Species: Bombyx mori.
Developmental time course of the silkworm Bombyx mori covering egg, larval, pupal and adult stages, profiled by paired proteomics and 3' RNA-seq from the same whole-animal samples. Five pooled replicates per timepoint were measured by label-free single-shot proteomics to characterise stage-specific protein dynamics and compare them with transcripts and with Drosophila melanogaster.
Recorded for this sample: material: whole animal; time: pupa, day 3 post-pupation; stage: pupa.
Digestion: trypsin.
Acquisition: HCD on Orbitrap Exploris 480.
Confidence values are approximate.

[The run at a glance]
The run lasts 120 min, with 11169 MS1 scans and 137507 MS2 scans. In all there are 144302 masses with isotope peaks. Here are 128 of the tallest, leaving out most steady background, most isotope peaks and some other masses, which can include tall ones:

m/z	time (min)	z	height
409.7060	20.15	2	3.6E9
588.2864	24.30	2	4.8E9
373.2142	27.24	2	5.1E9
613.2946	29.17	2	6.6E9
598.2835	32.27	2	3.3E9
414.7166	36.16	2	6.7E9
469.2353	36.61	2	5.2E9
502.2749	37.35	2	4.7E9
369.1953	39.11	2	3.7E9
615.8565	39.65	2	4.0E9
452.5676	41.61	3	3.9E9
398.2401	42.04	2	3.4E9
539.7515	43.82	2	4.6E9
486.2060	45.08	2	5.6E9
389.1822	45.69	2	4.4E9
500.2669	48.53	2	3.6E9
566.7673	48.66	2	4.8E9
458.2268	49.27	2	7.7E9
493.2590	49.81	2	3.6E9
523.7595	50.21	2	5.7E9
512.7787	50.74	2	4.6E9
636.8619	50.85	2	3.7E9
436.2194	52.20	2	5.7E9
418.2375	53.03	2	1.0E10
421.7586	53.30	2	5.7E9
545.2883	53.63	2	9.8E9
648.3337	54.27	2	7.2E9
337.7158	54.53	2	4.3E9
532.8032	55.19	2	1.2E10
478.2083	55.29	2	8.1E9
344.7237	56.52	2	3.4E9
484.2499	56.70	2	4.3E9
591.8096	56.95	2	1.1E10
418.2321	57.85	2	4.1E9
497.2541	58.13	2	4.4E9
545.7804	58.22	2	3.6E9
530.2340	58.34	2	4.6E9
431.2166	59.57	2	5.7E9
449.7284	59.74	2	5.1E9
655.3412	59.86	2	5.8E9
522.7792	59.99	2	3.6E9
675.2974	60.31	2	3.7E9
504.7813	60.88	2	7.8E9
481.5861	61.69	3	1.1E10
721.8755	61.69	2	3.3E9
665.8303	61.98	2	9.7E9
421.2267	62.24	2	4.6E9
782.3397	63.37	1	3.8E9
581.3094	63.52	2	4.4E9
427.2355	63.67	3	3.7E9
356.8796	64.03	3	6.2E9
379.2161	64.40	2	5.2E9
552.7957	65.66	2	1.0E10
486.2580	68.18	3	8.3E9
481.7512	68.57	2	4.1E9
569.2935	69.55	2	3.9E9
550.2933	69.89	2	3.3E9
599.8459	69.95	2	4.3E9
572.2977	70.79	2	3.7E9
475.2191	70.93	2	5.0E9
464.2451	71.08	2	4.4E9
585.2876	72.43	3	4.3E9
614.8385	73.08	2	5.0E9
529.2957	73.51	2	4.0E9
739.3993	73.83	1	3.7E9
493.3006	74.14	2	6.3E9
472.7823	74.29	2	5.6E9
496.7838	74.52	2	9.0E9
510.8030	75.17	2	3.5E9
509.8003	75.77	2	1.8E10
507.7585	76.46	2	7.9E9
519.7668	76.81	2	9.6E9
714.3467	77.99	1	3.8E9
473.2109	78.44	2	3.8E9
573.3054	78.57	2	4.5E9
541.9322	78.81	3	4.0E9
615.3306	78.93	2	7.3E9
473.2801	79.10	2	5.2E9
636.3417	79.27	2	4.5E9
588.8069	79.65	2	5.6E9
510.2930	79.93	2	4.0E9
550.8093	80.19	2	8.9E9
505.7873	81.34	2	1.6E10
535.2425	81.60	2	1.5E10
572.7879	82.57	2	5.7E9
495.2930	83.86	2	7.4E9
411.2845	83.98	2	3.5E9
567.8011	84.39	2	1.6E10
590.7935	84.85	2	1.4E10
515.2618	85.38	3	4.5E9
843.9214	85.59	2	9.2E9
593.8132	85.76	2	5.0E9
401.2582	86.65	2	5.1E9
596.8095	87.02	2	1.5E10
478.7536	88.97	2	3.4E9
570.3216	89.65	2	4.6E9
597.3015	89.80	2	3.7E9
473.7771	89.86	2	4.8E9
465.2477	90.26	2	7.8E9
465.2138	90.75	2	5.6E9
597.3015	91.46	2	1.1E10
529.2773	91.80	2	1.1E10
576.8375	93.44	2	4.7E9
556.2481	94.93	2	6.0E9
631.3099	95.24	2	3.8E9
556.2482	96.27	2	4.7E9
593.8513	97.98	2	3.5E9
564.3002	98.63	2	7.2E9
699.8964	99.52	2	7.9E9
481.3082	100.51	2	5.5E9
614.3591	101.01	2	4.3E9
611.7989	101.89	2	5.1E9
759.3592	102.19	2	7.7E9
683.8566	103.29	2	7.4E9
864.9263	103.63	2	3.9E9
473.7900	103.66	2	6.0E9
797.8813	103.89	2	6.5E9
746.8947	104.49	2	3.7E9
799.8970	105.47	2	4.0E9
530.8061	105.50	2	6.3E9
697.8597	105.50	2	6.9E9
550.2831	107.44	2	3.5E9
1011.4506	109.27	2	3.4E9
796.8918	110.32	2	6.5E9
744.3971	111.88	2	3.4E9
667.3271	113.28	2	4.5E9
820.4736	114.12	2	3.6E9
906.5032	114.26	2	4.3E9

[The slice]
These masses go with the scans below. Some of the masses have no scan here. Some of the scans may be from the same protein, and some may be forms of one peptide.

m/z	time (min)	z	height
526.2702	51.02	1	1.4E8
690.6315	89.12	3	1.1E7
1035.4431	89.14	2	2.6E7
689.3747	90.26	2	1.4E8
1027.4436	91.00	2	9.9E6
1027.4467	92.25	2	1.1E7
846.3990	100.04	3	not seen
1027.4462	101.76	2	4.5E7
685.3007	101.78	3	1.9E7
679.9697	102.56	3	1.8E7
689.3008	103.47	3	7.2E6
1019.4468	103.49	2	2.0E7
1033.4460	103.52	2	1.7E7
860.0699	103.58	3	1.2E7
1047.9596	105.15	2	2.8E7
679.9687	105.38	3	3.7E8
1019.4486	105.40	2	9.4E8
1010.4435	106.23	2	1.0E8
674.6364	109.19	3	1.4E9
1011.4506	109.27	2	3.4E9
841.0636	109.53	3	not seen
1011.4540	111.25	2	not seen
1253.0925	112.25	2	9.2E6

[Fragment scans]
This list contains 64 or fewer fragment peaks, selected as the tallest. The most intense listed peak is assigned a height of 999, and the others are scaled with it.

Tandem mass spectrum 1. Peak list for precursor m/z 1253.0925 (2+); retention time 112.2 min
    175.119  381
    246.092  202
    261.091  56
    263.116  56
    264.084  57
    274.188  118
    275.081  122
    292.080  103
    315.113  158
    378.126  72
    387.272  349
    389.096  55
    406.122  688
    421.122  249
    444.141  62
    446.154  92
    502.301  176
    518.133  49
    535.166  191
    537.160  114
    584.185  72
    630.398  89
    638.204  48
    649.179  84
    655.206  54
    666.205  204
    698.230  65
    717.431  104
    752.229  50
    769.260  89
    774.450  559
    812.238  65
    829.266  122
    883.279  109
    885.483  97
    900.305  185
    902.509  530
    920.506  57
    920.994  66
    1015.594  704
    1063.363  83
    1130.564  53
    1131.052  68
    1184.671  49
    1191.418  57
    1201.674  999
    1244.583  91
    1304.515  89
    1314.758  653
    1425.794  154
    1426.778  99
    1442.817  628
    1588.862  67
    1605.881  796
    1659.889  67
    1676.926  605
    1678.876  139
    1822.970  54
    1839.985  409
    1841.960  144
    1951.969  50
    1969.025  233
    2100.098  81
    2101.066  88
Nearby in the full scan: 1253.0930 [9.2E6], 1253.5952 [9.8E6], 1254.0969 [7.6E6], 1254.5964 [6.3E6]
Call: MNC(cam)MEYAYQLWLQGSKDIVR, almost certain, 99%
Interpreted peaks:
    175.119  381 [y1]
    246.092  202 [b2]
    261.091  56 [int(ME)]
    263.116  56 [unassigned]
    264.084  57 [int(C(cam)M-CO)]
    274.188  118 [y2]
    275.081  122 [int(NC(cam))]
    292.080  103 [int(C(cam)M)]
    315.113  158 [unassigned]
    378.126  72 [a3]
    387.272  349 [y3]
    389.096  55 [b3-NH3]
    406.122  688 [b3]
    421.122  249 [int(C(cam)ME)]
    444.141  62 [unassigned]
    446.154  92 [unassigned]
    502.301  176 [y4]
    518.133  49 [unassigned]
    535.166  191 [int(NC(cam)ME)]
    537.160  114 [b4]
    584.185  72 [int(C(cam)MEY)]
    630.398  89 [y5]
    638.204  48 [unassigned]
    649.179  84 [b5-NH3]
    655.206  54 [unassigned]
    666.205  204 [b5]
    698.230  65 [unassigned]
    717.431  104 [y6]
    752.229  50 [unassigned]
    769.260  89 [unassigned]
    774.450  559 [y7]
    812.238  65 [b6-NH3]
    829.266  122 [b6]
    883.279  109 [b7-NH3]
    885.483  97 [y8-NH3]
    900.305  185 [b7]
    902.509  530 [y8]
    920.506  57 [unassigned]
    920.994  66 [unassigned]
    1015.594  704 [y9]
    1063.363  83 [b8]
    1130.564  53 [unassigned]
    1131.052  68 [unassigned]
    1184.671  49 [unassigned]
    1191.418  57 [unassigned]
    1201.674  999 [y10]
    1244.583  91 [parent-NH3++]
    1304.515  89 [b10]
    1314.758  653 [y11]
    1425.794  154 [y12-NH3]
    1426.778  99 [unassigned]
    1442.817  628 [y12]
    1588.862  67 [y13-NH3]
    1605.881  796 [y13]
    1659.889  67 [y14-NH3]
    1676.926  605 [y14]
    1678.876  139 [unassigned]
    1822.970  54 [y15-NH3]
    1839.985  409 [y15]
    1841.960  144 [unassigned]
    1951.969  50 [unassigned]
    1969.025  233 [y16]
    2100.098  81 [unassigned]
    2101.066  88 [unassigned]

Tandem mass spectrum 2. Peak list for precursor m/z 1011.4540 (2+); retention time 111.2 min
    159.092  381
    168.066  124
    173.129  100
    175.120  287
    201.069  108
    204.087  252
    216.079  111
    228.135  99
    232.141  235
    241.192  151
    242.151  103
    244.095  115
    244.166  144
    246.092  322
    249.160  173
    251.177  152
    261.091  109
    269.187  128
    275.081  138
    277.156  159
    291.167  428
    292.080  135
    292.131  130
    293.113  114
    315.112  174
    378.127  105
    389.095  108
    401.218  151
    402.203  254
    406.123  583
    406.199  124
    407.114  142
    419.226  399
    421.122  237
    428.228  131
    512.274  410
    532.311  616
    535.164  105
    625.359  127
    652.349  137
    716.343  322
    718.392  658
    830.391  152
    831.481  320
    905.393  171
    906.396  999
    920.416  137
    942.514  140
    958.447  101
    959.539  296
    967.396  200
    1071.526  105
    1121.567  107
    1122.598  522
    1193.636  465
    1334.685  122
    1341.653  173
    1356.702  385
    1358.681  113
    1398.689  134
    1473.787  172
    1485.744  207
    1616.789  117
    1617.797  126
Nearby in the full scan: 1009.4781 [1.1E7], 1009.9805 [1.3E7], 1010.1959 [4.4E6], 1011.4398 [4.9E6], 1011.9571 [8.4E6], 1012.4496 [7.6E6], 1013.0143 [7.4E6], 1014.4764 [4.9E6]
Relative to scan 1, this peptide measures about 483.28 Da lighter. The peaks in common include scan 1's b2 and b3. Shifted by that mass: that scan's y7 to 291.167 (y3 here), y8 to 419.226 (y4 here), y9 to 532.311 (y5 here), y10 to 718.392 (y6 here), y11 to 831.481 (y7 here).
Call: MNC(cam)MEYAYQLWLQGSK, almost certain, 99%
Interpreted peaks:
    159.092  381 [immonium W]
    168.066  124 [unassigned]
    173.129  100 [unassigned]
    175.120  287 [unassigned]
    201.069  108 [unassigned]
    204.087  252 [unassigned]
    216.079  111 [unassigned]
    228.135  99 [unassigned]
    232.141  235 [unassigned]
    241.192  151 [unassigned]
    242.151  103 [int(QL)]
    244.095  115 [unassigned]
    244.166  144 [unassigned]
    246.092  322 [b2]
    249.160  173 [unassigned]
    251.177  152 [unassigned]
    261.091  109 [int(ME)]
    269.187  128 [unassigned]
    275.081  138 [int(NC(cam))]
    277.156  159 [unassigned]
    291.167  428 [y3]
    292.080  135 [int(C(cam)M)]
    292.131  130 [int(YQ)]
    293.113  114 [int(EY)]
    315.112  174 [unassigned]
    378.127  105 [a3]
    389.095  108 [b3-NH3]
    401.218  151 [y4-H2O]
    402.203  254 [y4-NH3]
    406.123  583 [b3]
    406.199  124 [unassigned]
    407.114  142 [unassigned]
    419.226  399 [y4]
    421.122  237 [int(C(cam)ME)]
    428.228  131 [int(QLW)]
    512.274  410 [unassigned]
    532.311  616 [y5]
    535.164  105 [int(NC(cam)ME)]
    625.359  127 [unassigned]
    652.349  137 [unassigned]
    716.343  322 [unassigned]
    718.392  658 [y6]
    830.391  152 [unassigned]
    831.481  320 [y7]
    905.393  171 [unassigned]
    906.396  999 [unassigned]
    920.416  137 [unassigned]
    942.514  140 [y8-NH3]
    958.447  101 [unassigned]
    959.539  296 [y8]
    967.396  200 [unassigned]
    1071.526  105 [unassigned]
    1121.567  107 [unassigned]
    1122.598  522 [y9]
    1193.636  465 [y10]
    1334.685  122 [unassigned]
    1341.653  173 [unassigned]
    1356.702  385 [y11]
    1358.681  113 [unassigned]
    1398.689  134 [unassigned]
    1473.787  172 [unassigned]
    1485.744  207 [y12]
    1616.789  117 [y13]
    1617.797  126 [unassigned]
Looks chimeric with: LYEYLGYWYTEANPLK [z=2] - 277.156 [b2], 406.199 [b3], 1121.567 [y9], 1341.653 [y11], 1617.797 [y13]

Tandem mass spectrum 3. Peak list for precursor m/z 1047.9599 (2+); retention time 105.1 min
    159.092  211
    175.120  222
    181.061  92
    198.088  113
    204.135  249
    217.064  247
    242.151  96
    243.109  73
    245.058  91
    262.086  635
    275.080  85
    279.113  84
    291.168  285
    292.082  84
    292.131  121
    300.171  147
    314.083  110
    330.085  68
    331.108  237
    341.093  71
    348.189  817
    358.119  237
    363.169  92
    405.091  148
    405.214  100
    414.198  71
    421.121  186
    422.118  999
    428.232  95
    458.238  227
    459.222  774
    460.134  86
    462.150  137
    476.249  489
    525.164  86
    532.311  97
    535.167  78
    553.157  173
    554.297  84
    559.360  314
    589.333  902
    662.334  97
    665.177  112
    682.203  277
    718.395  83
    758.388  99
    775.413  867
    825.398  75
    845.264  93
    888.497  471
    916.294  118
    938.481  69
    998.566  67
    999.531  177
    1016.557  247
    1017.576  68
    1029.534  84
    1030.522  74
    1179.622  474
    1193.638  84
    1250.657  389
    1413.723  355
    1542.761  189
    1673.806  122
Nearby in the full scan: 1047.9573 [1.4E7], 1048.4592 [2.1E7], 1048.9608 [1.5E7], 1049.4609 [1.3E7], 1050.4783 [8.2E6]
Call: no reliable match

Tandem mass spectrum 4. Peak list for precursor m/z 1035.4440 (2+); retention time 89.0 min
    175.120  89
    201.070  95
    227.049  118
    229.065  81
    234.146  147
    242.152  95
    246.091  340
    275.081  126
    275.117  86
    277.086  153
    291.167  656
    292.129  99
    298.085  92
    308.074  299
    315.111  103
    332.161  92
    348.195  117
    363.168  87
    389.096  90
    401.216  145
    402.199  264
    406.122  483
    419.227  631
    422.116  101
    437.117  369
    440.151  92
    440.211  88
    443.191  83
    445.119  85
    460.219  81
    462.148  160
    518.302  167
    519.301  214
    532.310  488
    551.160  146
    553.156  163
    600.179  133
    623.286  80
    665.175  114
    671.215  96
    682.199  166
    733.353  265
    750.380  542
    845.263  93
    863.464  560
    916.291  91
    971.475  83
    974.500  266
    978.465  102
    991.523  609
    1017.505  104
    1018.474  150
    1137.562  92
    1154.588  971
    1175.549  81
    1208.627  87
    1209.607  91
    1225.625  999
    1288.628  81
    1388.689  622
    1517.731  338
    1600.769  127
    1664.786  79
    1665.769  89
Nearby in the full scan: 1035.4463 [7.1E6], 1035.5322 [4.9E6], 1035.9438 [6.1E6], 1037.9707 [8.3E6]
Compared with scan 2, this peptide measures about 47.98 Da heavier. Recurring here: scan 2's b2, b3, y3, y4 and y5.
Call: MNC(cam)M(ox)EYAYQLW(diox)LQGSK, highly likely, 90%
Interpreted peaks:
    175.120  89 [unassigned]
    201.070  95 [unassigned]
    227.049  118 [unassigned]
    229.065  81 [b2-NH3]
    234.146  147 [y2]
    242.152  95 [int(QL)]
    246.091  340 [b2]
    275.081  126 [int(NC(cam))]
    275.117  86 [unassigned]
    277.086  153 [int(M(ox)E)]
    291.167  656 [y3]
    292.129  99 [int(YQ)]
    298.085  92 [unassigned]
    308.074  299 [int(C(cam)M(ox))]
    315.111  103 [unassigned]
    332.161  92 [int(LW(diox))]
    348.195  117 [unassigned]
    363.168  87 [int(AYQ)]
    389.096  90 [b3-NH3]
    401.216  145 [y4-H2O]
    402.199  264 [y4-NH3]
    406.122  483 [b3]
    419.227  631 [y4]
    422.116  101 [int(NC(cam)M(ox))]
    437.117  369 [int(C(cam)M(ox)E)]
    440.151  92 [int(M(ox)EY)]
    440.211  88 [unassigned]
    443.191  83 [unassigned]
    445.119  85 [unassigned]
    460.219  81 [int(QLW(diox))]
    462.148  160 [unassigned]
    518.302  167 [unassigned]
    519.301  214 [unassigned]
    532.310  488 [y5]
    551.160  146 [int(NC(cam)M(ox)E)]
    553.156  163 [b4]
    600.179  133 [int(C(cam)M(ox)EY)]
    623.286  80 [int(YQLW(diox))]
    665.175  114 [b5-NH3]
    671.215  96 [unassigned]
    682.199  166 [b5]
    733.353  265 [y6-NH3]
    750.380  542 [y6]
    845.263  93 [b6]
    863.464  560 [y7]
    916.291  91 [unassigned]
    971.475  83 [unassigned]
    974.500  266 [y8-NH3]
    978.465  102 [unassigned]
    991.523  609 [y8]
    1017.505  104 [unassigned]
    1018.474  150 [unassigned]
    1137.562  92 [y9-NH3]
    1154.588  971 [y9]
    1175.549  81 [unassigned]
    1208.627  87 [unassigned]
    1209.607  91 [unassigned]
    1225.625  999 [y10]
    1288.628  81 [unassigned]
    1388.689  622 [y11]
    1517.731  338 [y12]
    1600.769  127 [y13-CH4SO]
    1664.786  79 [unassigned]
    1665.769  89 [unassigned]

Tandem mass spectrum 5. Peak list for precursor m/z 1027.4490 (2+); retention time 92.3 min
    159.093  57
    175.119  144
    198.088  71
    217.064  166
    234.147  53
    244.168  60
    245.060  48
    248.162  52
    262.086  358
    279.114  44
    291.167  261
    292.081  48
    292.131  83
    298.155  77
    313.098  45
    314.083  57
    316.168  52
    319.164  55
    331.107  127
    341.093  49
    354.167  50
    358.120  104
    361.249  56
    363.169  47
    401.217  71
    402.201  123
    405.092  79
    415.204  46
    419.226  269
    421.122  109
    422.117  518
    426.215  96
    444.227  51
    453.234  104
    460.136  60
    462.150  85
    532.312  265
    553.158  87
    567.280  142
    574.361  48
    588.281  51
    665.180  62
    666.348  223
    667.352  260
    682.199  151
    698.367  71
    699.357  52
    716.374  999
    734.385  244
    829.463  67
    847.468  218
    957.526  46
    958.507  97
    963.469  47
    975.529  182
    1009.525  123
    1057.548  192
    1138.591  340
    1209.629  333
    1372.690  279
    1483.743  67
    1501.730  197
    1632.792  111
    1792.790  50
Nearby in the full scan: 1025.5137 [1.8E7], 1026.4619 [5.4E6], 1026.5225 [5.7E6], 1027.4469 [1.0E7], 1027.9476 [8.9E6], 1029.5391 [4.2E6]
Compared with scan 4, this peptide measures about 15.99 Da lighter. The peaks in common include scan 4's b4, b5, y2, y3, y4 and y5. Shifted by that mass: scan 4's y6 to 734.385, y7 to 847.468, y8 to 975.529, y9 to 1138.591, y10 to 1209.629.
Call: M(ox)NC(cam)MEYAYQLW(ox)LQGSK, highly likely, 90%
Interpreted peaks:
    159.093  57 [immonium W]
    175.119  144 [unassigned]
    198.088  71 [b2-CH4SO]
    217.064  166 [unassigned]
    234.147  53 [y2]
    244.168  60 [unassigned]
    245.060  48 [b2-NH3]
    248.162  52 [unassigned]
    262.086  358 [b2]
    279.114  44 [unassigned]
    291.167  261 [y3]
    292.081  48 [int(C(cam)M)]
    292.131  83 [int(YQ)]
    298.155  77 [unassigned]
    313.098  45 [unassigned]
    314.083  57 [unassigned]
    316.168  52 [int(LW(ox))]
    319.164  55 [unassigned]
    331.107  127 [unassigned]
    341.093  49 [unassigned]
    354.167  50 [unassigned]
    358.120  104 [b3-CH4SO]
    361.249  56 [unassigned]
    363.169  47 [int(AYQ)]
    401.217  71 [y4-H2O]
    402.201  123 [y4-NH3]
    405.092  79 [b3-NH3]
    415.204  46 [unassigned]
    419.226  269 [y4]
    421.122  109 [int(C(cam)ME)]
    422.117  518 [b3]
    426.215  96 [unassigned]
    444.227  51 [int(QLW(ox))]
    453.234  104 [unassigned]
    460.136  60 [unassigned]
    462.150  85 [unassigned]
    532.312  265 [y5]
    553.158  87 [b4]
    567.280  142 [unassigned]
    574.361  48 [unassigned]
    588.281  51 [unassigned]
    665.180  62 [b5-NH3]
    666.348  223 [unassigned]
    667.352  260 [unassigned]
    682.199  151 [b5]
    698.367  71 [unassigned]
    699.357  52 [unassigned]
    716.374  999 [y6-H2O]
    734.385  244 [y6]
    829.463  67 [y7-H2O]
    847.468  218 [y7]
    957.526  46 [y8-H2O]
    958.507  97 [y8-NH3]
    963.469  47 [unassigned]
    975.529  182 [y8]
    1009.525  123 [unassigned]
    1057.548  192 [unassigned]
    1138.591  340 [y9]
    1209.629  333 [y10]
    1372.690  279 [y11]
    1483.743  67 [unassigned]
    1501.730  197 [y12]
    1632.792  111 [unassigned]
    1792.790  50 [unassigned]

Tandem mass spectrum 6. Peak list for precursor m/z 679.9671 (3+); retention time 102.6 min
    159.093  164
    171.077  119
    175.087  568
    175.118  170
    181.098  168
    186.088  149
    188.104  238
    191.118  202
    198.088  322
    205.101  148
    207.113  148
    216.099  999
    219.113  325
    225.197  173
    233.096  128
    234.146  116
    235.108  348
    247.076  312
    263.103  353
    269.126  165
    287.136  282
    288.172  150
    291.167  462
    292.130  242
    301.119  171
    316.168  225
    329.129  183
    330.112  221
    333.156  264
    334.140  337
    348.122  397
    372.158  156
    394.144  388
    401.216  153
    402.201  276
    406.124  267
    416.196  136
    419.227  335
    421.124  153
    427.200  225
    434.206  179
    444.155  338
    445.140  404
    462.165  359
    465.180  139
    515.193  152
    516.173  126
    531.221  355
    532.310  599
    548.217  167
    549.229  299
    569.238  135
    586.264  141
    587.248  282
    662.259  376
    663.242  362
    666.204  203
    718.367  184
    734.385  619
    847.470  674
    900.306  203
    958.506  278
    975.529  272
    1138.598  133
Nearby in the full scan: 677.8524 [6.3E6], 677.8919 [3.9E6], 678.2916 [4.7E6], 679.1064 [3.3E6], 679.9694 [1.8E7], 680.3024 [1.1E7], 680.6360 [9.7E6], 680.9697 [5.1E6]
Relative to scan 5, the neutral mass is about 16.00 Da lighter. The peaks in common include scan 5's y2, y3, y4, y5, y6, y7, y8 and y9. Shifted by that mass: scan 5's b3 to 406.124, b5 to 666.204.
Call: MNC(cam)MEYAYQLW(ox)LQGSK, highly likely, 90%
Interpreted peaks:
    159.093  164 [immonium W]
    171.077  119 [unassigned]
    175.087  568 [unassigned]
    175.118  170 [unassigned]
    181.098  168 [unassigned]
    186.088  149 [unassigned]
    188.104  238 [unassigned]
    191.118  202 [unassigned]
    198.088  322 [unassigned]
    205.101  148 [unassigned]
    207.113  148 [unassigned]
    216.099  999 [unassigned]
    219.113  325 [unassigned]
    225.197  173 [unassigned]
    233.096  128 [unassigned]
    234.146  116 [y2]
    235.108  348 [unassigned]
    247.076  312 [unassigned]
    263.103  353 [unassigned]
    269.126  165 [unassigned]
    287.136  282 [unassigned]
    288.172  150 [unassigned]
    291.167  462 [y3]
    292.130  242 [unassigned]
    301.119  171 [unassigned]
    316.168  225 [unassigned]
    329.129  183 [unassigned]
    330.112  221 [unassigned]
    333.156  264 [unassigned]
    334.140  337 [unassigned]
    348.122  397 [unassigned]
    372.158  156 [unassigned]
    394.144  388 [unassigned]
    401.216  153 [y4-H2O]
    402.201  276 [y4-NH3]
    406.124  267 [b3]
    416.196  136 [unassigned]
    419.227  335 [y4]
    421.124  153 [int(C(cam)ME)]
    427.200  225 [unassigned]
    434.206  179 [unassigned]
    444.155  338 [unassigned]
    445.140  404 [unassigned]
    462.165  359 [unassigned]
    465.180  139 [unassigned]
    515.193  152 [unassigned]
    516.173  126 [unassigned]
    531.221  355 [unassigned]
    532.310  599 [y5]
    548.217  167 [unassigned]
    549.229  299 [unassigned]
    569.238  135 [unassigned]
    586.264  141 [unassigned]
    587.248  282 [unassigned]
    662.259  376 [unassigned]
    663.242  362 [unassigned]
    666.204  203 [b5]
    718.367  184 [unassigned]
    734.385  619 [y6]
    847.470  674 [y7]
    900.306  203 [b7]
    958.506  278 [y8-NH3]
    975.529  272 [y8]
    1138.598  133 [y9]

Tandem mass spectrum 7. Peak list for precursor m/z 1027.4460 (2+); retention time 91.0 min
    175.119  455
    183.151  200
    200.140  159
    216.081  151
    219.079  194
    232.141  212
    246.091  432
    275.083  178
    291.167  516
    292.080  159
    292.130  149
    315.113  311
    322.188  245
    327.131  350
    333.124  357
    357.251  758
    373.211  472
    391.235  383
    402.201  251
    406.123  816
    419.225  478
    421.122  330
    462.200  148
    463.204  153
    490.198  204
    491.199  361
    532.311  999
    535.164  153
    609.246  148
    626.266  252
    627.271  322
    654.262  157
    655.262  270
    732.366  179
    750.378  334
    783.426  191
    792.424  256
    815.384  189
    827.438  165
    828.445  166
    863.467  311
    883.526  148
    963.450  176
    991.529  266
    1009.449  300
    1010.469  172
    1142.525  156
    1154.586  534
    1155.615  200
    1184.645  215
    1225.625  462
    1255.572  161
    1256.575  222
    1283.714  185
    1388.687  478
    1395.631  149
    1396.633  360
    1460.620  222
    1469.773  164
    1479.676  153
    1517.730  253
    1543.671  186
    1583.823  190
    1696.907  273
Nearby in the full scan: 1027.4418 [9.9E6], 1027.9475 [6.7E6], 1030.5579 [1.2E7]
Relative to scan 4, this peptide measures about 16.00 Da lighter. Shared peaks include that scan's y5, y6, y7, y8, y9, y10, y11 and y12.
Call: MNC(cam)MEYAYQLW(diox)LQGSK, highly likely, 90%
Interpreted peaks:
    175.119  455 [unassigned]
    183.151  200 [unassigned]
    200.140  159 [unassigned]
    216.081  151 [unassigned]
    219.079  194 [unassigned]
    232.141  212 [unassigned]
    246.091  432 [b2]
    275.083  178 [unassigned]
    291.167  516 [y3]
    292.080  159 [unassigned]
    292.130  149 [unassigned]
    315.113  311 [unassigned]
    322.188  245 [unassigned]
    327.131  350 [unassigned]
    333.124  357 [unassigned]
    357.251  758 [unassigned]
    373.211  472 [unassigned]
    391.235  383 [unassigned]
    402.201  251 [y4-NH3]
    406.123  816 [b3]
    419.225  478 [y4]
    421.122  330 [int(C(cam)ME)]
    462.200  148 [unassigned]
    463.204  153 [unassigned]
    490.198  204 [unassigned]
    491.199  361 [unassigned]
    532.311  999 [y5]
    535.164  153 [int(NC(cam)ME)]
    609.246  148 [unassigned]
    626.266  252 [unassigned]
    627.271  322 [unassigned]
    654.262  157 [unassigned]
    655.262  270 [unassigned]
    732.366  179 [y6-H2O]
    750.378  334 [y6]
    783.426  191 [unassigned]
    792.424  256 [unassigned]
    815.384  189 [unassigned]
    827.438  165 [unassigned]
    828.445  166 [unassigned]
    863.467  311 [y7]
    883.526  148 [unassigned]
    963.450  176 [unassigned]
    991.529  266 [y8]
    1009.449  300 [unassigned]
    1010.469  172 [unassigned]
    1142.525  156 [unassigned]
    1154.586  534 [y9]
    1155.615  200 [unassigned]
    1184.645  215 [unassigned]
    1225.625  462 [y10]
    1255.572  161 [unassigned]
    1256.575  222 [unassigned]
    1283.714  185 [unassigned]
    1388.687  478 [y11]
    1395.631  149 [unassigned]
    1396.633  360 [unassigned]
    1460.620  222 [unassigned]
    1469.773  164 [unassigned]
    1479.676  153 [unassigned]
    1517.730  253 [y12]
    1543.671  186 [unassigned]
    1583.823  190 [unassigned]
    1696.907  273 [unassigned]

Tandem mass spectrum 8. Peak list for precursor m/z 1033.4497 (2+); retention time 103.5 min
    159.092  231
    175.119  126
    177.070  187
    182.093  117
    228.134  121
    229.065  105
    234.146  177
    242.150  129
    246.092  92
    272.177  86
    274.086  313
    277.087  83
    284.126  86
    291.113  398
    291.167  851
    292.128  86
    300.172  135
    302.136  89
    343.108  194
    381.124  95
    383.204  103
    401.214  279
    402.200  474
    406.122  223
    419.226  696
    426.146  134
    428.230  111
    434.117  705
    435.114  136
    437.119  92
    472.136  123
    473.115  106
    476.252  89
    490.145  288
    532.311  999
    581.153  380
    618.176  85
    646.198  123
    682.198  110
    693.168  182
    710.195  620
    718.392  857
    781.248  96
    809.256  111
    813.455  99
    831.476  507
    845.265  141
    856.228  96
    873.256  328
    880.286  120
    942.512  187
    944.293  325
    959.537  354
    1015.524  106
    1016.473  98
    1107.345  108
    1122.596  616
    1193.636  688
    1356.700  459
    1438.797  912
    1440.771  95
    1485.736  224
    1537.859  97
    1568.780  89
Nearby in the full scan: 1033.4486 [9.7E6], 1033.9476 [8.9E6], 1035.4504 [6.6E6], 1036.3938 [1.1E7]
Relative to scan 5, this peptide measures about 12.00 Da heavier. The peaks in common include that scan's y2, y3, y4 and y5. Moved by the same mass: scan 5's b2 to 274.086, b3 to 434.117.
Call: (fo)-MNC(cam)M(ox)EYAYQLWLQGSK, highly likely, 85%
Interpreted peaks:
    159.092  231 [immonium W]
    175.119  126 [unassigned]
    177.070  187 [unassigned]
    182.093  117 [unassigned]
    228.134  121 [unassigned]
    229.065  105 [unassigned]
    234.146  177 [y2]
    242.150  129 [int(QL)]
    246.092  92 [a2]
    272.177  86 [int(LW-CO)]
    274.086  313 [b2]
    277.087  83 [int(M(ox)E)]
    284.126  86 [unassigned]
    291.113  398 [unassigned]
    291.167  851 [y3]
    292.128  86 [int(YQ)]
    300.172  135 [int(LW)]
    302.136  89 [unassigned]
    343.108  194 [unassigned]
    381.124  95 [unassigned]
    383.204  103 [unassigned]
    401.214  279 [y4-H2O]
    402.200  474 [y4-NH3]
    406.122  223 [a3]
    419.226  696 [y4]
    426.146  134 [unassigned]
    428.230  111 [int(QLW)]
    434.117  705 [b3]
    435.114  136 [unassigned]
    437.119  92 [int(C(cam)M(ox)E)]
    472.136  123 [unassigned]
    473.115  106 [unassigned]
    476.252  89 [int(AYQL)]
    490.145  288 [unassigned]
    532.311  999 [y5]
    581.153  380 [b4]
    618.176  85 [unassigned]
    646.198  123 [b5-CH4SO]
    682.198  110 [a5]
    693.168  182 [b5-NH3]
    710.195  620 [b5]
    718.392  857 [y6]
    781.248  96 [unassigned]
    809.256  111 [b6-CH4SO]
    813.455  99 [y7-H2O]
    831.476  507 [y7]
    845.265  141 [a6]
    856.228  96 [b6-NH3]
    873.256  328 [b6]
    880.286  120 [unassigned]
    942.512  187 [y8-NH3]
    944.293  325 [b7]
    959.537  354 [y8]
    1015.524  106 [unassigned]
    1016.473  98 [unassigned]
    1107.345  108 [unassigned]
    1122.596  616 [y9]
    1193.636  688 [y10]
    1356.700  459 [y11]
    1438.797  912 [unassigned]
    1440.771  95 [unassigned]
    1485.736  224 [y12]
    1537.859  97 [unassigned]
    1568.780  89 [y13-CH4SO]

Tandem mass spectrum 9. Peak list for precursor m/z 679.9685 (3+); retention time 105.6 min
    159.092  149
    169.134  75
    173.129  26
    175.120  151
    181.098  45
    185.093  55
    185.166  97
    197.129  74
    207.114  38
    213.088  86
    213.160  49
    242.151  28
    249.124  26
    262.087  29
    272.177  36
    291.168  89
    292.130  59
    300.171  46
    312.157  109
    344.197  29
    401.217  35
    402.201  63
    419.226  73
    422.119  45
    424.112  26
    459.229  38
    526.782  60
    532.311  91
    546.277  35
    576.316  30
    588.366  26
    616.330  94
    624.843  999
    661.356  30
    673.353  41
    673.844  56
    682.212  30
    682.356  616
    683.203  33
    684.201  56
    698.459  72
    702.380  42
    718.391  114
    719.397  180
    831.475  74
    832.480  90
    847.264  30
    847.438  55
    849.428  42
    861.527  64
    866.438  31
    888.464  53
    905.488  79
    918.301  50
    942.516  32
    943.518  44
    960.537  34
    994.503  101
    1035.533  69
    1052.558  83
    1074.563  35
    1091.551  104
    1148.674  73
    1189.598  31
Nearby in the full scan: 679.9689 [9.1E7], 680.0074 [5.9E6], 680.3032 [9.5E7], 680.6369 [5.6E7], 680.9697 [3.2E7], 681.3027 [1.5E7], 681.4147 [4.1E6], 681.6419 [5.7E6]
Same precursor as scan 6, but 3 min later. A modification may sit on another residue here, which would move the fragments between the two sites. Shared peaks include that scan's y3, y4 and y5.
Call: M(ox)NC(cam)MEYAYQLWLQGSK, almost certain, 98%
Interpreted peaks:
    159.092  149 [immonium W]
    169.134  75 [unassigned]
    173.129  26 [unassigned]
    175.120  151 [unassigned]
    181.098  45 [unassigned]
    185.093  55 [unassigned]
    185.166  97 [unassigned]
    197.129  74 [unassigned]
    207.114  38 [unassigned]
    213.088  86 [unassigned]
    213.160  49 [unassigned]
    242.151  28 [unassigned]
    249.124  26 [unassigned]
    262.087  29 [b2]
    272.177  36 [unassigned]
    291.168  89 [y3]
    292.130  59 [unassigned]
    300.171  46 [unassigned]
    312.157  109 [unassigned]
    344.197  29 [unassigned]
    401.217  35 [y4-H2O]
    402.201  63 [y4-NH3]
    419.226  73 [y4]
    422.119  45 [b3]
    424.112  26 [unassigned]
    459.229  38 [unassigned]
    526.782  60 [unassigned]
    532.311  91 [y5]
    546.277  35 [unassigned]
    576.316  30 [unassigned]
    588.366  26 [unassigned]
    616.330  94 [unassigned]
    624.843  999 [unassigned]
    661.356  30 [unassigned]
    673.353  41 [unassigned]
    673.844  56 [unassigned]
    682.212  30 [unassigned]
    682.356  616 [unassigned]
    683.203  33 [unassigned]
    684.201  56 [unassigned]
    698.459  72 [unassigned]
    702.380  42 [unassigned]
    718.391  114 [y6]
    719.397  180 [unassigned]
    831.475  74 [y7]
    832.480  90 [unassigned]
    847.264  30 [unassigned]
    847.438  55 [unassigned]
    849.428  42 [unassigned]
    861.527  64 [unassigned]
    866.438  31 [unassigned]
    888.464  53 [unassigned]
    905.488  79 [unassigned]
    918.301  50 [unassigned]
    942.516  32 [y8-NH3]
    943.518  44 [unassigned]
    960.537  34 [unassigned]
    994.503  101 [unassigned]
    1035.533  69 [unassigned]
    1052.558  83 [unassigned]
    1074.563  35 [unassigned]
    1091.551  104 [unassigned]
    1148.674  73 [unassigned]
    1189.598  31 [unassigned]

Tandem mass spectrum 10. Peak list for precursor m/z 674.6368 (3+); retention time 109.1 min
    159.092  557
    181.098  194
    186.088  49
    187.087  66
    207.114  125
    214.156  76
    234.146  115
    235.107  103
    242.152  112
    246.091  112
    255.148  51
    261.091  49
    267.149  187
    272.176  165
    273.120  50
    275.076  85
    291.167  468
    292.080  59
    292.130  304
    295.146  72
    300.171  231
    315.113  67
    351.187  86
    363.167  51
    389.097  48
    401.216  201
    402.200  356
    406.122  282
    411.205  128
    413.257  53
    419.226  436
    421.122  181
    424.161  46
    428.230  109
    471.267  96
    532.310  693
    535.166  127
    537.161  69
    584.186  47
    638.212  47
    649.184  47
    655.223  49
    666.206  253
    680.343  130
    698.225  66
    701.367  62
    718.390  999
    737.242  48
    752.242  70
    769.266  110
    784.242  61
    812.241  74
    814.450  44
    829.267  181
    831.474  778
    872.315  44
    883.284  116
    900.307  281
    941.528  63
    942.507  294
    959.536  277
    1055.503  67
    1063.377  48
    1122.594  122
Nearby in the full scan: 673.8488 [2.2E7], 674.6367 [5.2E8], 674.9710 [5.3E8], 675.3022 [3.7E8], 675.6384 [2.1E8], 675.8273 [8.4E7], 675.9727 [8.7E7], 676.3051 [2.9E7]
Same neutral mass as scan 2, at another charge, but 2 min earlier. Recurring here: that scan's b3, y3, y4, y5, y6, y7, y8 and y9.
Call: MNC(cam)MEYAYQLWLQGSK, almost certain, 99%
Interpreted peaks:
    159.092  557 [immonium W]
    181.098  194 [unassigned]
    186.088  49 [int(QG)]
    187.087  66 [unassigned]
    207.114  125 [int(YA-CO)]
    214.156  76 [int(QL-CO)]
    234.146  115 [y2]
    235.107  103 [int(YA)]
    242.152  112 [int(QL)]
    246.091  112 [b2]
    255.148  51 [unassigned]
    261.091  49 [int(ME)]
    267.149  187 [unassigned]
    272.176  165 [int(LW-CO)]
    273.120  50 [int(QGS)]
    275.076  85 [unassigned]
    291.167  468 [y3]
    292.080  59 [int(C(cam)M)]
    292.130  304 [int(YQ)]
    295.146  72 [unassigned]
    300.171  231 [int(LW)]
    315.113  67 [unassigned]
    351.187  86 [y6-NH3++]
    363.167  51 [int(AYQ)]
    389.097  48 [b3-NH3]
    401.216  201 [y4-H2O]
    402.200  356 [y4-NH3]
    406.122  282 [b3]
    411.205  128 [unassigned]
    413.257  53 [int(LWL)]
    419.226  436 [y4]
    421.122  181 [int(C(cam)ME)]
    424.161  46 [unassigned]
    428.230  109 [int(QLW)]
    471.267  96 [y8-H2O++]
    532.310  693 [y5]
    535.166  127 [int(NC(cam)ME)]
    537.161  69 [b4]
    584.186  47 [int(C(cam)MEY)]
    638.212  47 [a5]
    649.184  47 [b5-NH3]
    655.223  49 [unassigned]
    666.206  253 [b5]
    680.343  130 [unassigned]
    698.225  66 [unassigned]
    701.367  62 [y6-NH3]
    718.390  999 [y6]
    737.242  48 [unassigned]
    752.242  70 [unassigned]
    769.266  110 [unassigned]
    784.242  61 [unassigned]
    812.241  74 [b6-NH3]
    814.450  44 [y7-NH3]
    829.267  181 [b6]
    831.474  778 [y7]
    872.315  44 [a7]
    883.284  116 [b7-NH3]
    900.307  281 [b7]
    941.528  63 [y8-H2O]
    942.507  294 [y8-NH3]
    959.536  277 [y8]
    1055.503  67 [unassigned]
    1063.377  48 [b8]
    1122.594  122 [y9]

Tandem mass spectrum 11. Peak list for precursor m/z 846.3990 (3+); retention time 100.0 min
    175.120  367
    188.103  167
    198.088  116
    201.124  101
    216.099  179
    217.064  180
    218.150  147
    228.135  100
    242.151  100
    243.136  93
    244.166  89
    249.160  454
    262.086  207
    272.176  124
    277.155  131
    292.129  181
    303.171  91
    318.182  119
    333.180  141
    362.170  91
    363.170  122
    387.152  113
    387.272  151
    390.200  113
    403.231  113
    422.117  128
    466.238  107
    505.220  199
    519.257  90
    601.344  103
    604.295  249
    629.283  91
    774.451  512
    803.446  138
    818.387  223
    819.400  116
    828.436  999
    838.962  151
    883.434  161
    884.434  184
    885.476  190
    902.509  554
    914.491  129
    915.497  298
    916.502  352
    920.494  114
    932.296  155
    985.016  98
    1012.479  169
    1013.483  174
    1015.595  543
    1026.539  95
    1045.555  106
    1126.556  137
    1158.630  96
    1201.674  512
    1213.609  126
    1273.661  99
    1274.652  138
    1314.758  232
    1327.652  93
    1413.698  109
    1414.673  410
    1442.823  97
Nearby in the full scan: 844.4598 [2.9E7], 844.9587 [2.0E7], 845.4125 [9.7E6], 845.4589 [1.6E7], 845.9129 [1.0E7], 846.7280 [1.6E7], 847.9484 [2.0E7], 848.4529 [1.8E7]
Compared with scan 1, the neutral mass is about 32.00 Da heavier. Shared peaks include that scan's y1, y3, y7, y8, y9, y10, y11 and y12. Shifted by that mass: that scan's b7 to 932.296.
Call: M(ox)NC(cam)M(ox)EYAYQLWLQGSKDIVR, highly likely, 90%
Interpreted peaks:
    175.120  367 [y1]
    188.103  167 [unassigned]
    198.088  116 [b2-CH4SO]
    201.124  101 [unassigned]
    216.099  179 [unassigned]
    217.064  180 [unassigned]
    218.150  147 [unassigned]
    228.135  100 [unassigned]
    242.151  100 [unassigned]
    243.136  93 [unassigned]
    244.166  89 [unassigned]
    249.160  454 [unassigned]
    262.086  207 [b2]
    272.176  124 [unassigned]
    277.155  131 [unassigned]
    292.129  181 [unassigned]
    303.171  91 [unassigned]
    318.182  119 [unassigned]
    333.180  141 [unassigned]
    362.170  91 [unassigned]
    363.170  122 [int(AYQ)]
    387.152  113 [unassigned]
    387.272  151 [y3]
    390.200  113 [unassigned]
    403.231  113 [unassigned]
    422.117  128 [b3]
    466.238  107 [unassigned]
    505.220  199 [unassigned]
    519.257  90 [unassigned]
    601.344  103 [y10++]
    604.295  249 [unassigned]
    629.283  91 [unassigned]
    774.451  512 [y7]
    803.446  138 [y13++]
    818.387  223 [unassigned]
    819.400  116 [unassigned]
    828.436  999 [unassigned]
    838.962  151 [y14++]
    883.434  161 [unassigned]
    884.434  184 [unassigned]
    885.476  190 [y8-NH3]
    902.509  554 [y8]
    914.491  129 [unassigned]
    915.497  298 [unassigned]
    916.502  352 [unassigned]
    920.494  114 [y15++]
    932.296  155 [b7]
    985.016  98 [y16++]
    1012.479  169 [unassigned]
    1013.483  174 [unassigned]
    1015.595  543 [y9]
    1026.539  95 [unassigned]
    1045.555  106 [unassigned]
    1126.556  137 [unassigned]
    1158.630  96 [unassigned]
    1201.674  512 [y10]
    1213.609  126 [unassigned]
    1273.661  99 [unassigned]
    1274.652  138 [unassigned]
    1314.758  232 [y11]
    1327.652  93 [unassigned]
    1413.698  109 [unassigned]
    1414.673  410 [unassigned]
    1442.823  97 [y12]

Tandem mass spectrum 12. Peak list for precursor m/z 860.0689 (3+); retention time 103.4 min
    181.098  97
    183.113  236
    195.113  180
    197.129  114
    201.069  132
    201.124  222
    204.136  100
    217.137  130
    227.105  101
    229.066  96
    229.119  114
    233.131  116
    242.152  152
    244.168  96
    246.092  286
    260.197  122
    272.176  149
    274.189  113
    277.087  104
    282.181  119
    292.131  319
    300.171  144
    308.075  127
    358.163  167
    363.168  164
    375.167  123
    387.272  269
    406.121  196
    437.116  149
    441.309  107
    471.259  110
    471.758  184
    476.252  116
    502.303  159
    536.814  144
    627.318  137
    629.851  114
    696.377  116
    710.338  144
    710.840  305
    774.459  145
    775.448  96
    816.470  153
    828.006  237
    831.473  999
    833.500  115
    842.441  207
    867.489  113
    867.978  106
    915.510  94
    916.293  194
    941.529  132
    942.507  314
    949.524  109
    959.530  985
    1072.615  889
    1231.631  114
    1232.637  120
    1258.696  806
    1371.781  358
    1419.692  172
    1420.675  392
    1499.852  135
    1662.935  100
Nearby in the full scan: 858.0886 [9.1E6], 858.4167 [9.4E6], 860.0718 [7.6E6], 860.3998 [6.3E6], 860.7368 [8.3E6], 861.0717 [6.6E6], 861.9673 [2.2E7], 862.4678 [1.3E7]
Relative to scan 1, the neutral mass is about 73.01 Da heavier. Shared peaks include scan 1's b2, b3, y2, y3 and y4.
Call: MNC(cam)M(ox)EYAYQLWLQGSK(cam)DIVR, more likely than not, 75%
Interpreted peaks:
    181.098  97 [unassigned]
    183.113  236 [unassigned]
    195.113  180 [unassigned]
    197.129  114 [unassigned]
    201.069  132 [unassigned]
    201.124  222 [int(DI-CO)]
    204.136  100 [unassigned]
    217.137  130 [unassigned]
    227.105  101 [unassigned]
    229.066  96 [b2-NH3]
    229.119  114 [int(DI)]
    233.131  116 [unassigned]
    242.152  152 [int(QL)]
    244.168  96 [unassigned]
    246.092  286 [b2]
    260.197  122 [unassigned]
    272.176  149 [int(LW-CO)]
    274.189  113 [y2]
    277.087  104 [int(M(ox)E)]
    282.181  119 [unassigned]
    292.131  319 [int(YQ)]
    300.171  144 [int(LW)]
    308.075  127 [int(C(cam)M(ox))]
    358.163  167 [unassigned]
    363.168  164 [int(AYQ)]
    375.167  123 [unassigned]
    387.272  269 [y3]
    406.121  196 [b3]
    437.116  149 [int(C(cam)M(ox)E)]
    441.309  107 [unassigned]
    471.259  110 [y8-H2O++]
    471.758  184 [y8-NH3++]
    476.252  116 [int(AYQL)]
    502.303  159 [y4]
    536.814  144 [y9++]
    627.318  137 [unassigned]
    629.851  114 [y10++]
    696.377  116 [unassigned]
    710.338  144 [unassigned]
    710.840  305 [unassigned]
    774.459  145 [y6]
    775.448  96 [unassigned]
    816.470  153 [unassigned]
    828.006  237 [unassigned]
    831.473  999 [y7]
    833.500  115 [unassigned]
    842.441  207 [unassigned]
    867.489  113 [unassigned]
    867.978  106 [unassigned]
    915.510  94 [unassigned]
    916.293  194 [b7]
    941.529  132 [y8-H2O]
    942.507  314 [y8-NH3]
    949.524  109 [unassigned]
    959.530  985 [y8]
    1072.615  889 [y9]
    1231.631  114 [unassigned]
    1232.637  120 [unassigned]
    1258.696  806 [y10]
    1371.781  358 [y11]
    1419.692  172 [unassigned]
    1420.675  392 [unassigned]
    1499.852  135 [y12]
    1662.935  100 [unassigned]

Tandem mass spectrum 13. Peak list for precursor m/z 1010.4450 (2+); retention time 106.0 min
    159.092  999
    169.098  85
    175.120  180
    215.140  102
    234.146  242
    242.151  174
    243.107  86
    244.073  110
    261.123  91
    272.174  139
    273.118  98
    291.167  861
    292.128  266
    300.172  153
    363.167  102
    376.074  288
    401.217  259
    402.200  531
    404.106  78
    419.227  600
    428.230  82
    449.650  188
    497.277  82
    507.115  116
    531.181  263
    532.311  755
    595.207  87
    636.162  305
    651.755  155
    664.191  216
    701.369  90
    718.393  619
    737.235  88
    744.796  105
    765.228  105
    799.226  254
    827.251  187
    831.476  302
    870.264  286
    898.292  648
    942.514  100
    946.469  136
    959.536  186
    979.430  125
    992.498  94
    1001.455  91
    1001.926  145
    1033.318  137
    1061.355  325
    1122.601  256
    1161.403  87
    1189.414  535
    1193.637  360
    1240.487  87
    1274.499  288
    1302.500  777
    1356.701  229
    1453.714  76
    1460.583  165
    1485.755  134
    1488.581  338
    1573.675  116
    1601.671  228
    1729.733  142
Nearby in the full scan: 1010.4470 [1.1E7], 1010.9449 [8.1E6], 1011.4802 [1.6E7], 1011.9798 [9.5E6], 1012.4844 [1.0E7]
Call: unidentified

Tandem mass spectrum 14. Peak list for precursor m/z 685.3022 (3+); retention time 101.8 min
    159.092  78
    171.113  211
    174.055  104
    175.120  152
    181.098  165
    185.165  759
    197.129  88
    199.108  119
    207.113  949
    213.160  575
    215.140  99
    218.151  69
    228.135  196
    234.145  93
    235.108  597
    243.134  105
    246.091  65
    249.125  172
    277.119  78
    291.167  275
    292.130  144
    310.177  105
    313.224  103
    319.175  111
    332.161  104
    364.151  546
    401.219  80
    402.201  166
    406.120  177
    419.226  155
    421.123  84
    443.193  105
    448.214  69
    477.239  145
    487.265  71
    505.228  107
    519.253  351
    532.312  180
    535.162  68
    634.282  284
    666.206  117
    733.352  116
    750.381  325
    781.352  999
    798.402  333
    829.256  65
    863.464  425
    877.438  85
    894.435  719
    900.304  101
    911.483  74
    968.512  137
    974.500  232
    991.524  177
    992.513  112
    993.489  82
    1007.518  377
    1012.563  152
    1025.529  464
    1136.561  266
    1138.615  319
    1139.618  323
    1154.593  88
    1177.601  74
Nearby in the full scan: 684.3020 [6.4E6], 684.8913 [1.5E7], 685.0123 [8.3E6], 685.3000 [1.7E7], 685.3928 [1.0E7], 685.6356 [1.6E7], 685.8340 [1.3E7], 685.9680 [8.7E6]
The same neutral mass as scan 7, at another charge, but 11 min later. Shared peaks include scan 7's b3, y3, y4, y5, y6, y7, y8 and y9.
Call: MNC(cam)MEYAYQLW(diox)LQGSK, highly likely, 90%
Interpreted peaks:
    159.092  78 [immonium W]
    171.113  211 [unassigned]
    174.055  104 [unassigned]
    175.120  152 [unassigned]
    181.098  165 [unassigned]
    185.165  759 [unassigned]
    197.129  88 [unassigned]
    199.108  119 [unassigned]
    207.113  949 [unassigned]
    213.160  575 [unassigned]
    215.140  99 [unassigned]
    218.151  69 [unassigned]
    228.135  196 [unassigned]
    234.145  93 [y2]
    235.108  597 [unassigned]
    243.134  105 [unassigned]
    246.091  65 [b2]
    249.125  172 [unassigned]
    277.119  78 [unassigned]
    291.167  275 [y3]
    292.130  144 [unassigned]
    310.177  105 [unassigned]
    313.224  103 [unassigned]
    319.175  111 [unassigned]
    332.161  104 [unassigned]
    364.151  546 [int(EYA)]
    401.219  80 [y4-H2O]
    402.201  166 [y4-NH3]
    406.120  177 [b3]
    419.226  155 [y4]
    421.123  84 [int(C(cam)ME)]
    443.193  105 [unassigned]
    448.214  69 [unassigned]
    477.239  145 [unassigned]
    487.265  71 [y8-H2O++]
    505.228  107 [unassigned]
    519.253  351 [unassigned]
    532.312  180 [y5]
    535.162  68 [int(NC(cam)ME)]
    634.282  284 [unassigned]
    666.206  117 [b5]
    733.352  116 [y6-NH3]
    750.381  325 [y6]
    781.352  999 [unassigned]
    798.402  333 [unassigned]
    829.256  65 [unassigned]
    863.464  425 [y7]
    877.438  85 [unassigned]
    894.435  719 [unassigned]
    900.304  101 [b7]
    911.483  74 [unassigned]
    968.512  137 [unassigned]
    974.500  232 [y8-NH3]
    991.524  177 [y8]
    992.513  112 [unassigned]
    993.489  82 [unassigned]
    1007.518  377 [unassigned]
    1012.563  152 [unassigned]
    1025.529  464 [unassigned]
    1136.561  266 [unassigned]
    1138.615  319 [unassigned]
    1139.618  323 [unassigned]
    1154.593  88 [y9]
    1177.601  74 [unassigned]

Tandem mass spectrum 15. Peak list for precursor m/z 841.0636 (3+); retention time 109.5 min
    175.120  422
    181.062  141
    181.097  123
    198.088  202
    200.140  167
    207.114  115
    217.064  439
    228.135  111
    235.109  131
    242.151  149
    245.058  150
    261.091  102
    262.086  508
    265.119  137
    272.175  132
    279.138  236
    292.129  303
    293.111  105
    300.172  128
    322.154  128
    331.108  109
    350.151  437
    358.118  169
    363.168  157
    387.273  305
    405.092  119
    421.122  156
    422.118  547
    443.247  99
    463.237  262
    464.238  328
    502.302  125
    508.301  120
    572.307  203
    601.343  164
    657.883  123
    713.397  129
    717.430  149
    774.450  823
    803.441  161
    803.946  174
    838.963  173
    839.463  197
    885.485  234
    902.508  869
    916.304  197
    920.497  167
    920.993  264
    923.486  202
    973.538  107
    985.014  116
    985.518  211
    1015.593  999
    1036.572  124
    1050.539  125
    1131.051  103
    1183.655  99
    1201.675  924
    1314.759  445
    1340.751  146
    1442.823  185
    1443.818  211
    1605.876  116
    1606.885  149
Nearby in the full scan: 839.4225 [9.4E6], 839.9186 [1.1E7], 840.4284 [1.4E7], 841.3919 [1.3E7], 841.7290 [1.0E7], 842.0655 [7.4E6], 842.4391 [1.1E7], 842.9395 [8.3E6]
Against scan 11, this peptide measures about 16.01 Da lighter. The peaks in common include scan 11's y10, y10++, y11, y12, y13++, y14++, y15++ and y16++. Moved by the same mass: that scan's b7 to 916.304.
Call: M(ox)NC(cam)MEYAYQLWLQGSKDIVR, almost certain, 99%
Interpreted peaks:
    175.120  422 [y1]
    181.062  141 [unassigned]
    181.097  123 [unassigned]
    198.088  202 [b2-CH4SO]
    200.140  167 [unassigned]
    207.114  115 [int(YA-CO)]
    217.064  439 [unassigned]
    228.135  111 [unassigned]
    235.109  131 [int(YA)]
    242.151  149 [int(QL)]
    245.058  150 [b2-NH3]
    261.091  102 [int(ME)]
    262.086  508 [b2]
    265.119  137 [unassigned]
    272.175  132 [int(LW-CO)]
    279.138  236 [unassigned]
    292.129  303 [int(YQ)]
    293.111  105 [unassigned]
    300.172  128 [int(LW)]
    322.154  128 [unassigned]
    331.108  109 [unassigned]
    350.151  437 [unassigned]
    358.118  169 [b3-CH4SO]
    363.168  157 [int(AYQ)]
    387.273  305 [y3]
    405.092  119 [b3-NH3]
    421.122  156 [int(C(cam)ME)]
    422.118  547 [b3]
    443.247  99 [y8-NH3++]
    463.237  262 [unassigned]
    464.238  328 [unassigned]
    502.302  125 [y4]
    508.301  120 [y9++]
    572.307  203 [unassigned]
    601.343  164 [y10++]
    657.883  123 [y11++]
    713.397  129 [y12-NH3++]
    717.430  149 [y6]
    774.450  823 [y7]
    803.441  161 [y13++]
    803.946  174 [y13++ isotope]
    838.963  173 [y14++]
    839.463  197 [y14++ isotope]
    885.485  234 [y8-NH3]
    902.508  869 [y8]
    916.304  197 [b7]
    920.497  167 [y15++]
    920.993  264 [y15++ isotope]
    923.486  202 [unassigned]
    973.538  107 [unassigned]
    985.014  116 [y16++]
    985.518  211 [y16++ isotope]
    1015.593  999 [y9]
    1036.572  124 [unassigned]
    1050.539  125 [y17++]
    1131.051  103 [unassigned]
    1183.655  99 [y10-H2O]
    1201.675  924 [y10]
    1314.759  445 [y11]
    1340.751  146 [unassigned]
    1442.823  185 [y12]
    1443.818  211 [y12 isotope]
    1605.876  116 [y13]
    1606.885  149 [y13 isotope]

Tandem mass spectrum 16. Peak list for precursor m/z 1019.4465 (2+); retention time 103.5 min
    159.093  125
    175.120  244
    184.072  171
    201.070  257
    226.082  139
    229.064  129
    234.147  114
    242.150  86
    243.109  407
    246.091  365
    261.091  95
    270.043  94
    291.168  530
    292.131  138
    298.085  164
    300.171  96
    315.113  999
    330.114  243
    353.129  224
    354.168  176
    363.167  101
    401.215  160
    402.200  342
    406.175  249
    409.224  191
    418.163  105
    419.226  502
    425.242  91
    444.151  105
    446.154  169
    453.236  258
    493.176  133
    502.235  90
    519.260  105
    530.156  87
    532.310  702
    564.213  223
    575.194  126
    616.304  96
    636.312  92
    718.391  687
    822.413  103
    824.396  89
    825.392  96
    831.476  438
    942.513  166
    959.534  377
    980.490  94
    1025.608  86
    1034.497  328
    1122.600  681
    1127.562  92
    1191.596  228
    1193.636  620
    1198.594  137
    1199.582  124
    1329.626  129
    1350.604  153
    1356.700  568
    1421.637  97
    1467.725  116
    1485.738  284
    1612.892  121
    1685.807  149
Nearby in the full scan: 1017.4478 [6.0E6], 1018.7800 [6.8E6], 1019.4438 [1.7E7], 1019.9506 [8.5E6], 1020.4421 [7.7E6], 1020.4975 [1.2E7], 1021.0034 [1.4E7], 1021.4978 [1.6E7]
The same neutral mass as scan 6, in a different charge state. A modification may sit on another residue here, which would move the fragments between the two sites. The peaks in common include that scan's y2, y3, y4 and y5.
Call: MNC(cam)M(ox)EYAYQLWLQGSK, almost certain, 99%
Interpreted peaks:
    159.093  125 [immonium W]
    175.120  244 [unassigned]
    184.072  171 [unassigned]
    201.070  257 [unassigned]
    226.082  139 [unassigned]
    229.064  129 [b2-NH3]
    234.147  114 [y2]
    242.150  86 [int(QL)]
    243.109  407 [unassigned]
    246.091  365 [b2]
    261.091  95 [unassigned]
    270.043  94 [unassigned]
    291.168  530 [y3]
    292.131  138 [int(YQ)]
    298.085  164 [unassigned]
    300.171  96 [int(LW)]
    315.113  999 [unassigned]
    330.114  243 [unassigned]
    353.129  224 [unassigned]
    354.168  176 [unassigned]
    363.167  101 [int(AYQ)]
    401.215  160 [y4-H2O]
    402.200  342 [y4-NH3]
    406.175  249 [unassigned]
    409.224  191 [unassigned]
    418.163  105 [unassigned]
    419.226  502 [y4]
    425.242  91 [unassigned]
    444.151  105 [unassigned]
    446.154  169 [unassigned]
    453.236  258 [unassigned]
    493.176  133 [unassigned]
    502.235  90 [unassigned]
    519.260  105 [unassigned]
    530.156  87 [unassigned]
    532.310  702 [y5]
    564.213  223 [unassigned]
    575.194  126 [unassigned]
    616.304  96 [unassigned]
    636.312  92 [unassigned]
    718.391  687 [y6]
    822.413  103 [unassigned]
    824.396  89 [unassigned]
    825.392  96 [unassigned]
    831.476  438 [y7]
    942.513  166 [y8-NH3]
    959.534  377 [y8]
    980.490  94 [unassigned]
    1025.608  86 [unassigned]
    1034.497  328 [unassigned]
    1122.600  681 [y9]
    1127.562  92 [unassigned]
    1191.596  228 [unassigned]
    1193.636  620 [y10]
    1198.594  137 [unassigned]
    1199.582  124 [unassigned]
    1329.626  129 [unassigned]
    1350.604  153 [unassigned]
    1356.700  568 [y11]
    1421.637  97 [unassigned]
    1467.725  116 [y12-H2O]
    1485.738  284 [y12]
    1612.892  121 [unassigned]
    1685.807  149 [unassigned]

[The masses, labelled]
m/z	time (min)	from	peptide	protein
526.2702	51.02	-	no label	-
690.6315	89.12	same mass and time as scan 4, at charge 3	MNC(cam)M(ox)EYAYQLW(diox)LQGSK	LP3 (or a close relative)
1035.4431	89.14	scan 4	MNC(cam)M(ox)EYAYQLW(diox)LQGSK	LP3 (or a close relative)
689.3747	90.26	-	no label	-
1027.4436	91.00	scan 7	MNC(cam)MEYAYQLW(diox)LQGSK	LP3 (or a close relative)
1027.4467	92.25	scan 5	M(ox)NC(cam)MEYAYQLW(ox)LQGSK	LP3 (or a close relative)
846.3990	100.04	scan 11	M(ox)NC(cam)M(ox)EYAYQLWLQGSKDIVR	LP3 (or a close relative)
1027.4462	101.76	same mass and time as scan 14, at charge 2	MNC(cam)MEYAYQLW(diox)LQGSK	LP3 (or a close relative)
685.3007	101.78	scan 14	MNC(cam)MEYAYQLW(diox)LQGSK	LP3 (or a close relative)
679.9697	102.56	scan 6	MNC(cam)MEYAYQLW(ox)LQGSK	LP3 (or a close relative)
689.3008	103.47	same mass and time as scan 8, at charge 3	(fo)-MNC(cam)M(ox)EYAYQLWLQGSK	LP3 (or a close relative)
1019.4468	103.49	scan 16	MNC(cam)M(ox)EYAYQLWLQGSK	LP3 (or a close relative)
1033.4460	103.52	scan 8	(fo)-MNC(cam)M(ox)EYAYQLWLQGSK	LP3 (or a close relative)
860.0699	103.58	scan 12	MNC(cam)M(ox)EYAYQLWLQGSK(cam)DIVR (uncertain)	LP3 (or a close relative), if the peptide is right
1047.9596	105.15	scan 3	no label	-
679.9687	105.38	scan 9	M(ox)NC(cam)MEYAYQLWLQGSK	LP3 (or a close relative)
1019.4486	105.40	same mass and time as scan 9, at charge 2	M(ox)NC(cam)MEYAYQLWLQGSK	LP3 (or a close relative)
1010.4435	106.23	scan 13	no label	-
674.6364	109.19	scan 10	MNC(cam)MEYAYQLWLQGSK	LP3 (or a close relative)
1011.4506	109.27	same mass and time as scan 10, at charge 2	MNC(cam)MEYAYQLWLQGSK	LP3 (or a close relative)
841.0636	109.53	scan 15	M(ox)NC(cam)MEYAYQLWLQGSKDIVR	LP3 (or a close relative)
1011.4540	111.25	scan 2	MNC(cam)MEYAYQLWLQGSK	LP3 (or a close relative)
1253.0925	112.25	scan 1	MNC(cam)MEYAYQLWLQGSKDIVR	LP3 (or a close relative)

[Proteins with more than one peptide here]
- Scans 1, 2, 4, 5, 6, 7, 8, 9, 10, 11, 14, 15 and 16: 2 peptides of Low molecular mass lipoprotein 3 (LP3, Q00802). These scans cover residues 72-91 of its 256 residues. Each could also come from a close relative. Scan 12 may belong here too.